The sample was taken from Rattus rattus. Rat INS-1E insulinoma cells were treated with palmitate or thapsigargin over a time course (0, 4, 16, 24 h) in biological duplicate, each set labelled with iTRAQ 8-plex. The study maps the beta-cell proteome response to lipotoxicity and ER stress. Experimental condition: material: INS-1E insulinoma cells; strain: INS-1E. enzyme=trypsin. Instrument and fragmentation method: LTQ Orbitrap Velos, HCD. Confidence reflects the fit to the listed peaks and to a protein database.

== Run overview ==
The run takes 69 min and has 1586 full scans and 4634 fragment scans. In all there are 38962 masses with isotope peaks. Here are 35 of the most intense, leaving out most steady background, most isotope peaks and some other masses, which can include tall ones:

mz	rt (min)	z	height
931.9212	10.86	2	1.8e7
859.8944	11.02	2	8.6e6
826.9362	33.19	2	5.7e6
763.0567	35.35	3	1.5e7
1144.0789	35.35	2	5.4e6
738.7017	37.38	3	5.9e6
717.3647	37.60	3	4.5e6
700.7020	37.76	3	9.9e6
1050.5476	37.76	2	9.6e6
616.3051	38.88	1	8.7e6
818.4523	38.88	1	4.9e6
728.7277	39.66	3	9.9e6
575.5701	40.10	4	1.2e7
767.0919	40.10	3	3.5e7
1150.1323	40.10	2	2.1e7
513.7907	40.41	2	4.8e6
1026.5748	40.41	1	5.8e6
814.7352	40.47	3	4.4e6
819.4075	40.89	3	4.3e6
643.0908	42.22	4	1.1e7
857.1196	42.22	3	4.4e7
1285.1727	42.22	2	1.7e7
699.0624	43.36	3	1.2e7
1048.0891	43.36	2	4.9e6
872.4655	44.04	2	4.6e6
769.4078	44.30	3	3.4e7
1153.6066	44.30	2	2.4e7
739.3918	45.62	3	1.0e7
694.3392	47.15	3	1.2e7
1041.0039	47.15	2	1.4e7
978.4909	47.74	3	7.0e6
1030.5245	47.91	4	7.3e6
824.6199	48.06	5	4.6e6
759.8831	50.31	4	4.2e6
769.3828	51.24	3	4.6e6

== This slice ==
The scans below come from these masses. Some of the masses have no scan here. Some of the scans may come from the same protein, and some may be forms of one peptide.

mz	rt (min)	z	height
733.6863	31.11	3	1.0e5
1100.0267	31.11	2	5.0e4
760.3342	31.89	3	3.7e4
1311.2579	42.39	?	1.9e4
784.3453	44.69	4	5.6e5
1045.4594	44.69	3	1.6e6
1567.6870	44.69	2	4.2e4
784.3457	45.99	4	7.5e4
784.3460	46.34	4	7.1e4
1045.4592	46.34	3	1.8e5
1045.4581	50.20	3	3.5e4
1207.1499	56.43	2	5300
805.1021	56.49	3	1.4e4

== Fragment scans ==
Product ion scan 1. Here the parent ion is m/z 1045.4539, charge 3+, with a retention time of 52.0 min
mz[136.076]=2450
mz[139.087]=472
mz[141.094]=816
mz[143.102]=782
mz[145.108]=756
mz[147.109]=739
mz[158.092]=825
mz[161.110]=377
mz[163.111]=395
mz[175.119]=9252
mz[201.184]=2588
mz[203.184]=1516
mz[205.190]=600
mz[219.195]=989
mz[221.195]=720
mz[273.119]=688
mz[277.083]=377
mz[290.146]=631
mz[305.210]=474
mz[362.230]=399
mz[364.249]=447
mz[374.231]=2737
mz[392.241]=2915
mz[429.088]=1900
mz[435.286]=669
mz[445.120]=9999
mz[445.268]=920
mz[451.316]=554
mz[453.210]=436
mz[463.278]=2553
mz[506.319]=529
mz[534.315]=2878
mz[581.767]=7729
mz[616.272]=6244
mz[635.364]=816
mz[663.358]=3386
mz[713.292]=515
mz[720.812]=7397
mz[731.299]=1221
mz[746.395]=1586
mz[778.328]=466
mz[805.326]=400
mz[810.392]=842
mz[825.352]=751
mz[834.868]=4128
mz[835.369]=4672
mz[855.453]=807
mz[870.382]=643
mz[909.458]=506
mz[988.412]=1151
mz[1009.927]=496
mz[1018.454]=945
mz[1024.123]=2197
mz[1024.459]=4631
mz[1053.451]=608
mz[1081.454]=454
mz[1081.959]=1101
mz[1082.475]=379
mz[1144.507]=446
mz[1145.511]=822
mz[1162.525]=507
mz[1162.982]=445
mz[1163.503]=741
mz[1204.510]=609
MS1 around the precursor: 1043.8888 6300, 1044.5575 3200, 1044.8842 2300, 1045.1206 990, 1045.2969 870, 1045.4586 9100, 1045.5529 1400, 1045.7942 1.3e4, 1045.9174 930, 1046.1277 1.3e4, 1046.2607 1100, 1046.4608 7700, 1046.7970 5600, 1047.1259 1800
Marked peaks: 175.119 (y1 +R), 290.146 (y2 +D), 453.210 (y3 +Y), 616.272 (y4 +Y), 731.299 (y5 +D), 1162.525 (y8 +FQR), 581.767 (y8++), 720.812 (y10++ +YD), 778.328 (y11++ +D), 834.868 (y12++ +L), 1081.454 (y17++), 1162.982 (y18++ +Y), 392.241 (b1 +[iTRAQ8plex]-S), 463.278 (b2 +A), 534.315 (b3 +A), 663.358 (b4 +E), 810.392 (b5 +M[Oxidation]), 158.092 (y1-NH3), 273.119 (y2-NH3), 713.292 (y5-H2O), 870.382 (y6-NH3), 1144.507 (y8-H2O), 1145.511 (y8-NH3), 445.268 (b2-H2O), 746.395 (b5-CH4SO), 909.458 (b6-CH4SO), 364.249 (a1), 435.286 (a2), 506.319 (a3), 635.364 (a4), 1024.123 (precursor-CH4SO+++), 277.083 (internal-EM[Oxidation]), 136.076 (immonium Y), 305.210 (intact tag), 835.369 (y12++ isotope), 1024.459 (precursor-CH4SO+++ isotope), 1081.959 (y17++ isotope), 1082.475 (y17++ 2nd isotope), 1163.503 (y18++ isotope)
Proposed peptide: [iTRAQ8plex]-SAAEM[Oxidation]YGSSFDLDYDFQRDYYDR - almost certain, 99%

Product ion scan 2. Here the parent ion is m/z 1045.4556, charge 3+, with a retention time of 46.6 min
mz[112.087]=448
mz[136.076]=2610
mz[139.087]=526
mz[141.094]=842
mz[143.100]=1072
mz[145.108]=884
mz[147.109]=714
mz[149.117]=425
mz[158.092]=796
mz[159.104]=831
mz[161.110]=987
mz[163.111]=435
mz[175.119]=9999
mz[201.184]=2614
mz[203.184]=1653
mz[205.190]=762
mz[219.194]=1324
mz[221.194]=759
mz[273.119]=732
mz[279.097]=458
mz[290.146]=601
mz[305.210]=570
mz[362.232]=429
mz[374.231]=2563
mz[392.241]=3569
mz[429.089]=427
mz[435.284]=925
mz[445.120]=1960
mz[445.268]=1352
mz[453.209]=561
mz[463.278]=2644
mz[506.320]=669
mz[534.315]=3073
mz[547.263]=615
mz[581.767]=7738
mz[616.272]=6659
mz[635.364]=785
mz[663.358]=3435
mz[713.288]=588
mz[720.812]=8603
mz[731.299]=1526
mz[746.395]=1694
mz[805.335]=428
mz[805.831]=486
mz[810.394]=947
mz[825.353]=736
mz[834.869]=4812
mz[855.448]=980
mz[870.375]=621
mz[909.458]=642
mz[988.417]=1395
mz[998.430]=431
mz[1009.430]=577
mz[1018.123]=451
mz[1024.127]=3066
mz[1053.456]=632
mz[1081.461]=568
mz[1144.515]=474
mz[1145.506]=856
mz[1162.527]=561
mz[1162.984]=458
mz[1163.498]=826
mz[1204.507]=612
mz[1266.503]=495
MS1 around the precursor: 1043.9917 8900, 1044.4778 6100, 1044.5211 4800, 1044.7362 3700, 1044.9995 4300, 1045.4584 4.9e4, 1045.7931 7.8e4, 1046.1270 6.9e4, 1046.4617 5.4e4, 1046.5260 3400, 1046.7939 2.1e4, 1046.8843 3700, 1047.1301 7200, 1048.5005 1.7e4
Same precursor as scan 1, but 5 min earlier. Shared peaks include that scan's y4, y5, y8, y8++, y10++, y12++, y17++ and y18++.
Marked peaks: 175.119 (y1 +R), 290.146 (y2 +D), 453.209 (y3 +Y), 616.272 (y4 +Y), 731.299 (y5 +D), 1162.527 (y8 +FQR), 581.767 (y8++), 720.812 (y10++ +YD), 834.869 (y12++ +LD), 1009.430 (y15++ +SFD), 1081.461 (y17++ +GS), 1162.984 (y18++ +Y), 392.241 (b1 +[iTRAQ8plex]-S), 463.278 (b2 +A), 534.315 (b3 +A), 663.358 (b4 +E), 810.394 (b5 +M[Oxidation]), 158.092 (y1-NH3), 273.119 (y2-NH3), 713.288 (y5-H2O), 870.375 (y6-NH3), 998.430 (y7-NH3), 1144.515 (y8-H2O), 1145.506 (y8-NH3), 445.268 (b2-H2O), 746.395 (b5-CH4SO), 909.458 (b6-CH4SO), 435.284 (a2), 506.320 (a3), 635.364 (a4), 1024.127 (precursor-CH4SO+++), 279.097 (internal-DY), 547.263 (internal-DFQR), 112.087 (immonium R-NH3), 136.076 (immonium Y), 305.210 (intact tag), 1163.498 (y18++ isotope)
Proposed peptide: [iTRAQ8plex]-SAAEM[Oxidation]YGSSFDLDYDFQRDYYDR - almost certain, 99%

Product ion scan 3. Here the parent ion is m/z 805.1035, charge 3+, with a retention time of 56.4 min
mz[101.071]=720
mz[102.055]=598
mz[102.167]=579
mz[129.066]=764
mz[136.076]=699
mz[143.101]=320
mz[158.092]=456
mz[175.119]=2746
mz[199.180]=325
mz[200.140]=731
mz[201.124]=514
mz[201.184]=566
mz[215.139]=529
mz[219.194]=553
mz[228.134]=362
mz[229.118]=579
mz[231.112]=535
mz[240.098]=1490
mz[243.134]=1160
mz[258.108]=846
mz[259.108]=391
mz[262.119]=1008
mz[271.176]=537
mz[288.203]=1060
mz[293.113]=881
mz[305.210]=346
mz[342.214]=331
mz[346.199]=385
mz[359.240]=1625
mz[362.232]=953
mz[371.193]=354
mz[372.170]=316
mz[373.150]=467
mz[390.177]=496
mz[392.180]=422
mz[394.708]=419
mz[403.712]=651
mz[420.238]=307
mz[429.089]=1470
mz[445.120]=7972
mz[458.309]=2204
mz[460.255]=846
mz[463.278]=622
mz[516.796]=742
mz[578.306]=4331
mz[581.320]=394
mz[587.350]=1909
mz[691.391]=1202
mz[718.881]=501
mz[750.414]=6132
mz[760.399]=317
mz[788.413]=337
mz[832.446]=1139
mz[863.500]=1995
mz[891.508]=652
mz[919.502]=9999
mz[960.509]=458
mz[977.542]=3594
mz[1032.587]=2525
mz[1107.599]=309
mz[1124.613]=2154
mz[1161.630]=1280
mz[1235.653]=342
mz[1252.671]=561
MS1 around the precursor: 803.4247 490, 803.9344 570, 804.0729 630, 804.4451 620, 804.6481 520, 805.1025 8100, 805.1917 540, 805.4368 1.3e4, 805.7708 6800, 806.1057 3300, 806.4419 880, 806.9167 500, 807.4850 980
Marked peaks: 175.119 (y1 +R), 288.203 (y2 +L), 359.240 (y3 +A), 458.309 (y4 +V), 587.350 (y5 +E), 750.414 (y6 +Y), 863.500 (y7 +I), 977.542 (y8 +N), 1124.613 (y9 +F), 1252.671 (y10 +Q), 362.232 (b1 +[iTRAQ8plex]-G), 463.278 (b2 +T), 578.306 (b3 +D), 691.391 (b4 +L), 919.502 (b6 +DL), 1032.587 (b7 +L), 1161.630 (b8 +E), 158.092 (y1-NH3), 271.176 (y2-NH3), 342.214 (y3-NH3), 960.509 (y8-NH3), 1235.653 (y10-NH3), 788.413 (b5-H2O), 891.508 (a6), 200.140 (internal-NI-CO), 201.124 (internal-DL-CO), 215.139 (internal-LE-CO), 228.134 (internal-NI), 229.118 (internal-DL), 240.098 (internal-EQ-H2O), 243.134 (internal-LE), 258.108 (internal-EQ), 262.119 (internal-FN), 293.113 (internal-YE), 371.193 (internal-LEQ), 390.177 (internal-QFN), 392.180 (internal-YEV), 101.071 (immonium Q), 102.055 (immonium E), 136.076 (immonium Y), 305.210 (intact tag)
Proposed peptide: [iTRAQ8plex]-GTDLDLLEQFNIYEVALR - almost certain, 99%

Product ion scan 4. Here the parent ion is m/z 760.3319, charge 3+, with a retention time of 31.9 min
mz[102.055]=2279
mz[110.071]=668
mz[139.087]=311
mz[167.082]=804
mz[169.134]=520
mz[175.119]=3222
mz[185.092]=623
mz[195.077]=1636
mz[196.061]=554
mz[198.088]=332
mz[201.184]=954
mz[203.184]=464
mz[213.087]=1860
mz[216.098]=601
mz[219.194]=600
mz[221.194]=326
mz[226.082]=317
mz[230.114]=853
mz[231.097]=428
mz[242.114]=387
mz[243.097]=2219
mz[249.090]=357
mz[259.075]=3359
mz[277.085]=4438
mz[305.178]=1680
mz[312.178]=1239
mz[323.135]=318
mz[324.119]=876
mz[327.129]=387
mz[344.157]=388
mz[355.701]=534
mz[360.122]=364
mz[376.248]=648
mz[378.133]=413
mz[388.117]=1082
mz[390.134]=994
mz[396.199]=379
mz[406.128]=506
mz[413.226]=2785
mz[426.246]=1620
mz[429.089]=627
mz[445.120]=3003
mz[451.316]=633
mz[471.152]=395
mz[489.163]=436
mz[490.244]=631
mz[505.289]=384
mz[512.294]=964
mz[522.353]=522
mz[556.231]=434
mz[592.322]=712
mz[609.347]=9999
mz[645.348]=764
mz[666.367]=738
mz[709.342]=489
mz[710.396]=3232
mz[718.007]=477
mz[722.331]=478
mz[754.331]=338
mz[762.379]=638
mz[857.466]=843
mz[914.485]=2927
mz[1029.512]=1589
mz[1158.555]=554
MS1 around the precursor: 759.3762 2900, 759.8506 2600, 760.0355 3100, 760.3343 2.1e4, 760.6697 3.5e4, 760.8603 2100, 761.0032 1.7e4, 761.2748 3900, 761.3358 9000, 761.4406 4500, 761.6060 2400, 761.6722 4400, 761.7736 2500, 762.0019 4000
Marked peaks: 175.119 (y1 +R), 312.178 (y2 +H), 413.226 (y3 +T), 512.294 (y4 +V), 609.347 (y5 +P), 305.178 (y5++), 710.396 (y6 +T), 355.701 (y6++), 857.466 (y7 +F), 914.485 (y8 +G), 1029.512 (y9 +D), 1158.555 (y10 +E), 709.342 (y13++ +TGT), 243.097 (b2 +[Acetyl]-AE), 390.134 (b3 +M[Oxidation]), 396.199 (y3-NH3), 592.322 (y5-NH3), 556.231 (b5-CH4SO), 754.331 (precursor-H2O+++), 198.088 (internal-NT-H2O), 213.087 (internal-ET-H2O), 216.098 (internal-NT), 230.114 (internal-TQ), 231.097 (internal-ET), 249.090 (internal-EM[Oxidation]-CO), 259.075 (internal-EM[Oxidation]-H2O), 277.085 (internal-EM[Oxidation]), 344.157 (internal-TQN), 360.122 (internal-M[Oxidation]ET-H2O), 378.133 (internal-M[Oxidation]ET), 388.117 (internal-EM[Oxidation]E-H2O), 406.128 (internal-EM[Oxidation]E), 102.055 (immonium E), 110.071 (immonium H)
Proposed peptide: [Acetyl]-AEM[Oxidation]ETQNTGTEDGFTPVTHR - almost certain, 99%

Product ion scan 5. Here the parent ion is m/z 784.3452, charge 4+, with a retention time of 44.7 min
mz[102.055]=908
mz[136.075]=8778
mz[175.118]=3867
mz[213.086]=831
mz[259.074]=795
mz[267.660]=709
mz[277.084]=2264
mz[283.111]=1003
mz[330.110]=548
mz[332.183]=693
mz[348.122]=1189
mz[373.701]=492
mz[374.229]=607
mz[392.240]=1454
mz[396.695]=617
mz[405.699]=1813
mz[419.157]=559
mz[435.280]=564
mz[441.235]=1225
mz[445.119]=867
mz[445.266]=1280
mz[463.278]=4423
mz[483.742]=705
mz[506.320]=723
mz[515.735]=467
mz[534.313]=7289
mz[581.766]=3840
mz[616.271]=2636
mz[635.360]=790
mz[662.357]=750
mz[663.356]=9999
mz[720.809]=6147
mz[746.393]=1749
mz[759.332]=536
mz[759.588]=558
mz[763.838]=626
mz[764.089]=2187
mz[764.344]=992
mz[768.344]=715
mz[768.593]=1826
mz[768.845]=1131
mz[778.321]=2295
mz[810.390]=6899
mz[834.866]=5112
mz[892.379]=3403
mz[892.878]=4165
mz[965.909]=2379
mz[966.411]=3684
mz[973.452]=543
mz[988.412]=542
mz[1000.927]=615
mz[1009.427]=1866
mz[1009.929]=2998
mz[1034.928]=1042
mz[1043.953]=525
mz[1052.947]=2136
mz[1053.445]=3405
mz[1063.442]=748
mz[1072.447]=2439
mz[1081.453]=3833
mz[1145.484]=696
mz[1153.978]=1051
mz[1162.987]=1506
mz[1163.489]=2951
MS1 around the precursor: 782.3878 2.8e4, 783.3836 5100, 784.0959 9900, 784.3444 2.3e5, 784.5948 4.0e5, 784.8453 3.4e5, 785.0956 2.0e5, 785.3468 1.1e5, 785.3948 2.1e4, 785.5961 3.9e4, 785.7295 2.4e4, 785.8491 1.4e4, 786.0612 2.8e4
The same neutral mass as scan 2, at another charge, but 2 min earlier. Shared peaks include scan 2's y1, y4, y8++, y10++, y12++, y15++, y17++ and y18++.
Marked peaks: 175.118 (y1 +R), 616.271 (y4 +YYD), 581.766 (y8++), 720.809 (y10++ +YD), 778.321 (y11++ +D), 834.866 (y12++ +L), 892.379 (y13++ +D), 965.909 (y14++ +F), 1009.427 (y15++ +S), 1052.947 (y16++ +S), 1081.453 (y17++ +G), 1162.987 (y18++ +Y), 392.240 (b1 +[iTRAQ8plex]-S), 463.278 (b2 +A), 534.313 (b3 +A), 663.356 (b4 +E), 810.390 (b5 +M[Oxidation]), 973.452 (b6 +Y), 1145.484 (y8-NH3), 1000.927 (y15-NH3++), 1043.953 (y16-H2O++), 1072.447 (y17-H2O++), 1153.978 (y18-H2O++), 445.266 (b2-H2O), 746.393 (b5-CH4SO), 435.280 (a2), 506.320 (a3), 635.360 (a4), 768.344 (precursor-CH4SO++++), 259.074 (internal-EM[Oxidation]-H2O), 277.084 (internal-EM[Oxidation]), 330.110 (internal-AEM[Oxidation]-H2O), 348.122 (internal-AEM[Oxidation]), 419.157 (internal-AAEM[Oxidation]), 102.055 (immonium E), 136.075 (immonium Y), 768.593 (precursor-CH4SO++++ isotope), 768.845 (precursor-CH4SO++++ 2nd isotope), 892.878 (y13++ isotope), 966.411 (y14++ isotope), 1009.929 (y15++ isotope), 1053.445 (y16++ isotope), 1163.489 (y18++ isotope)
Proposed peptide: [iTRAQ8plex]-SAAEM[Oxidation]YGSSFDLDYDFQRDYYDR - almost certain, 99%

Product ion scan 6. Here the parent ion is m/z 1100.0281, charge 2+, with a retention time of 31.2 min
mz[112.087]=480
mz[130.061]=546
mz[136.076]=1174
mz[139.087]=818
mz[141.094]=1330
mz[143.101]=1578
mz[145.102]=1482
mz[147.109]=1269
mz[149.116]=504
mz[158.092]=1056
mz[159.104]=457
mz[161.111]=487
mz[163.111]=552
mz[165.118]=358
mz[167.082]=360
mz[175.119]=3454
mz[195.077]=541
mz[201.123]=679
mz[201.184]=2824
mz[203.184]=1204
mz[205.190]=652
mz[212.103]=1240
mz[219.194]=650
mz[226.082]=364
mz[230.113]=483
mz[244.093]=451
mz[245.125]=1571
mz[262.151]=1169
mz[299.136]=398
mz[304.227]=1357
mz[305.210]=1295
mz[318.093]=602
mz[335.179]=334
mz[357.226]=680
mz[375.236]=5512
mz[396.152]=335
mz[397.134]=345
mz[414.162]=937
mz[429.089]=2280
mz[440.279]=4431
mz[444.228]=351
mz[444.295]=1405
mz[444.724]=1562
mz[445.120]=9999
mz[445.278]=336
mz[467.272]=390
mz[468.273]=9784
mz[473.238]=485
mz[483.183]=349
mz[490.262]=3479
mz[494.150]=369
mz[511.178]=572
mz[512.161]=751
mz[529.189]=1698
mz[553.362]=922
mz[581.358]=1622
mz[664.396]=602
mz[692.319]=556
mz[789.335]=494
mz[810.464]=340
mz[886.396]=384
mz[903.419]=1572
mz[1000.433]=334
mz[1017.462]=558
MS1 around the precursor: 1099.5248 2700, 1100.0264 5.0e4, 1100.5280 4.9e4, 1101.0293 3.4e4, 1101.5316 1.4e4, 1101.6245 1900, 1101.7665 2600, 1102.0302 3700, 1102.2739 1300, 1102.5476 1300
Marked peaks: 175.119 (y1 +R), 262.151 (y2 +S), 375.236 (y3 +I), 490.262 (y4 +D), 692.319 (y6 +SD), 903.419 (y8 +PN), 1017.462 (y9 +N), 468.273 (b1 +[iTRAQ8plex]-Y), 581.358 (b2 +I), 810.464 (b4 +TQ), 158.092 (y1-NH3), 245.125 (y2-NH3), 357.226 (y3-H2O), 473.238 (y4-NH3), 789.335 (y7-NH3), 886.396 (y8-NH3), 1000.433 (y9-NH3), 664.396 (b3-H2O), 440.279 (a1), 553.362 (a2), 201.123 (internal-IS), 212.103 (internal-NP), 226.082 (internal-EN-H2O), 230.113 (internal-TQ), 244.093 (internal-EN), 299.136 (internal-PNS), 318.093 (internal-SDD), 414.162 (internal-PNSD), 529.189 (internal-PNSDD), 112.087 (immonium R-NH3), 136.076 (immonium Y), 305.210 (intact tag)
Proposed peptide: [iTRAQ8plex]-YITQENENPNSDDISR - almost certain, 99%

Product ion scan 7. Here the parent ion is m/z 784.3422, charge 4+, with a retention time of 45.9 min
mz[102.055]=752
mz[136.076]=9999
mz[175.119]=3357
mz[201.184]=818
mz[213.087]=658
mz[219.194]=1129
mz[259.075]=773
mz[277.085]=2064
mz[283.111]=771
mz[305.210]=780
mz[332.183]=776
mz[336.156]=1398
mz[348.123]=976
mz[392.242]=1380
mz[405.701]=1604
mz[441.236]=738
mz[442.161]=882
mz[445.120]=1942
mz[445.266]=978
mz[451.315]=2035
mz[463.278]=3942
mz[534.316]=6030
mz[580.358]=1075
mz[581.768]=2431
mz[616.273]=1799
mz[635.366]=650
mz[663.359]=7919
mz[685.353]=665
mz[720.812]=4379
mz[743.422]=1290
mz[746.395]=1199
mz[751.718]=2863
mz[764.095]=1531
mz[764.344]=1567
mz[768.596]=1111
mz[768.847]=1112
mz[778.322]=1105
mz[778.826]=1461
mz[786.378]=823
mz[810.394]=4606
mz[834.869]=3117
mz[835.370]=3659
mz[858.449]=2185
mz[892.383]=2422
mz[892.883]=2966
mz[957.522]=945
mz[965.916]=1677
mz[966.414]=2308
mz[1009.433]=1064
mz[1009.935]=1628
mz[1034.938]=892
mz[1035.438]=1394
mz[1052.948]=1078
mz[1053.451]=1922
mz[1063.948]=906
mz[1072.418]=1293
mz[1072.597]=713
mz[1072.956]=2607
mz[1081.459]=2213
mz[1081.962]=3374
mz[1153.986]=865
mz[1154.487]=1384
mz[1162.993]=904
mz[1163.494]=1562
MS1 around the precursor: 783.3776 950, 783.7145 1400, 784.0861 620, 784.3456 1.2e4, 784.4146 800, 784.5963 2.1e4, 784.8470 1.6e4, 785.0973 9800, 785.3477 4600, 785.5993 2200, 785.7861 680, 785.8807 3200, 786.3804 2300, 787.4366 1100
Same neutral mass as scan 1, at another charge, but 6 min earlier. The peaks in common include that scan's y1, y4, y8++, y10++, y11++, y12++, y17++ and y18++.
Marked peaks: 175.119 (y1 +R), 616.273 (y4 +YYD), 581.768 (y8++), 720.812 (y10++ +YD), 778.322 (y11++ +D), 834.869 (y12++ +L), 892.383 (y13++ +D), 965.916 (y14++ +F), 1009.433 (y15++ +S), 1052.948 (y16++ +S), 1081.459 (y17++ +G), 1162.993 (y18++ +Y), 392.242 (b1 +[iTRAQ8plex]-S), 463.278 (b2 +A), 534.316 (b3 +A), 663.359 (b4 +E), 810.394 (b5 +M[Oxidation]), 1153.986 (y18-H2O++), 1154.487 (y18-NH3++), 746.395 (b5-CH4SO), 635.366 (a4), 259.075 (internal-EM[Oxidation]-H2O), 277.085 (internal-EM[Oxidation]), 348.123 (internal-AEM[Oxidation]), 442.161 (internal-DYY), 102.055 (immonium E), 136.076 (immonium Y), 305.210 (intact tag), 778.826 (y11++ isotope), 835.370 (y12++ isotope), 892.883 (y13++ isotope), 966.414 (y14++ isotope), 1009.935 (y15++ isotope), 1053.451 (y16++ isotope), 1081.962 (y17++ isotope), 1163.494 (y18++ isotope)
Proposed peptide: [iTRAQ8plex]-SAAEM[Oxidation]YGSSFDLDYDFQRDYYDR - almost certain, 99%

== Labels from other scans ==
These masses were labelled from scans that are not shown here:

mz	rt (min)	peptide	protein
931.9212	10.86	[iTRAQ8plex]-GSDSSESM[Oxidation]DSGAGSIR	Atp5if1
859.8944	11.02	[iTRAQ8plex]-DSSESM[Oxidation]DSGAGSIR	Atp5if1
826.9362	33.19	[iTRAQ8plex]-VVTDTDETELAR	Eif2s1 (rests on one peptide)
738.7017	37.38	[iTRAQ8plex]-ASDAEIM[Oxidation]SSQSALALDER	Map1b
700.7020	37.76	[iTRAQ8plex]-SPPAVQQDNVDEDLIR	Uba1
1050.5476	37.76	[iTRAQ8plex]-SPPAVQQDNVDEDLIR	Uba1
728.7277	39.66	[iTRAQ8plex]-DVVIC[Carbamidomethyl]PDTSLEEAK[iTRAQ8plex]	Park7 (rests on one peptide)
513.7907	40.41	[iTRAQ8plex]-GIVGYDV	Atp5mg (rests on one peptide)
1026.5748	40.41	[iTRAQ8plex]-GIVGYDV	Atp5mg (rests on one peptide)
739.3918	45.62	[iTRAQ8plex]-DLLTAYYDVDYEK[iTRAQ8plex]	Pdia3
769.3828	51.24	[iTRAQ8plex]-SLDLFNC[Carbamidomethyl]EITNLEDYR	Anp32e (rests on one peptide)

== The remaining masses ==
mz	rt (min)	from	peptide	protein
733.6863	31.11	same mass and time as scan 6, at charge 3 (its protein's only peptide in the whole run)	[iTRAQ8plex]-YITQENENPNSDDISR	Fstl5 (rests on one peptide)
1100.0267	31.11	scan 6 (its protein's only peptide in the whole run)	[iTRAQ8plex]-YITQENENPNSDDISR	Fstl5 (rests on one peptide)
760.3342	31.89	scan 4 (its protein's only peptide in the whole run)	[Acetyl]-AEM[Oxidation]ETQNTGTEDGFTPVTHR	Putatative 28 kDa protein, isoform CRA_a (A6JPZ3) (rests on one peptide)
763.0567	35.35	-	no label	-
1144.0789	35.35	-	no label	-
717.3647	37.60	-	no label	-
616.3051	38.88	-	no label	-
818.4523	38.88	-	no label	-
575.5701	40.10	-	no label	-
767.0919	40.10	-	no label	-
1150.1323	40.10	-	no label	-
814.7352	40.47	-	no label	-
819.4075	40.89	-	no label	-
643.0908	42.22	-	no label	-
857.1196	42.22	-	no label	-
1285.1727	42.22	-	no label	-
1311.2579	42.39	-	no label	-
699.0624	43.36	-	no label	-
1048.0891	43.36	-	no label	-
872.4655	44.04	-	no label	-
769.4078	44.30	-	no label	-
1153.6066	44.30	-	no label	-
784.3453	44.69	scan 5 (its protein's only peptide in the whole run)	[iTRAQ8plex]-SAAEM[Oxidation]YGSSFDLDYDFQRDYYDR	Hnrnpc (rests on one peptide)
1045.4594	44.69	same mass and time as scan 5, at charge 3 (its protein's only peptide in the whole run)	[iTRAQ8plex]-SAAEM[Oxidation]YGSSFDLDYDFQRDYYDR	Hnrnpc (rests on one peptide)
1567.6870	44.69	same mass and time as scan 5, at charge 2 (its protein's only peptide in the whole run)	[iTRAQ8plex]-SAAEM[Oxidation]YGSSFDLDYDFQRDYYDR	Hnrnpc (rests on one peptide)
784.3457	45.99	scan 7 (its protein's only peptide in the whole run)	[iTRAQ8plex]-SAAEM[Oxidation]YGSSFDLDYDFQRDYYDR	Hnrnpc (rests on one peptide)
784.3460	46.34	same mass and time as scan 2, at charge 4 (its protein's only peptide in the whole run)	[iTRAQ8plex]-SAAEM[Oxidation]YGSSFDLDYDFQRDYYDR	Hnrnpc (rests on one peptide)
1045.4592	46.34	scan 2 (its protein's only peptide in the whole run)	[iTRAQ8plex]-SAAEM[Oxidation]YGSSFDLDYDFQRDYYDR	Hnrnpc (rests on one peptide)
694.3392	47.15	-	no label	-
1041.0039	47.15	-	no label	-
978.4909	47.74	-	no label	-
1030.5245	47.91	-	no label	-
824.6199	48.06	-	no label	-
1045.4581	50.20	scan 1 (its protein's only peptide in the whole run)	[iTRAQ8plex]-SAAEM[Oxidation]YGSSFDLDYDFQRDYYDR	Hnrnpc (rests on one peptide)
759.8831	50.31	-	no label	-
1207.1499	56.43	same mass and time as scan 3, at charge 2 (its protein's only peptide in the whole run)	[iTRAQ8plex]-GTDLDLLEQFNIYEVALR	Fhod3 (rests on one peptide)
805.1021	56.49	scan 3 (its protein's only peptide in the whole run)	[iTRAQ8plex]-GTDLDLLEQFNIYEVALR	Fhod3 (rests on one peptide)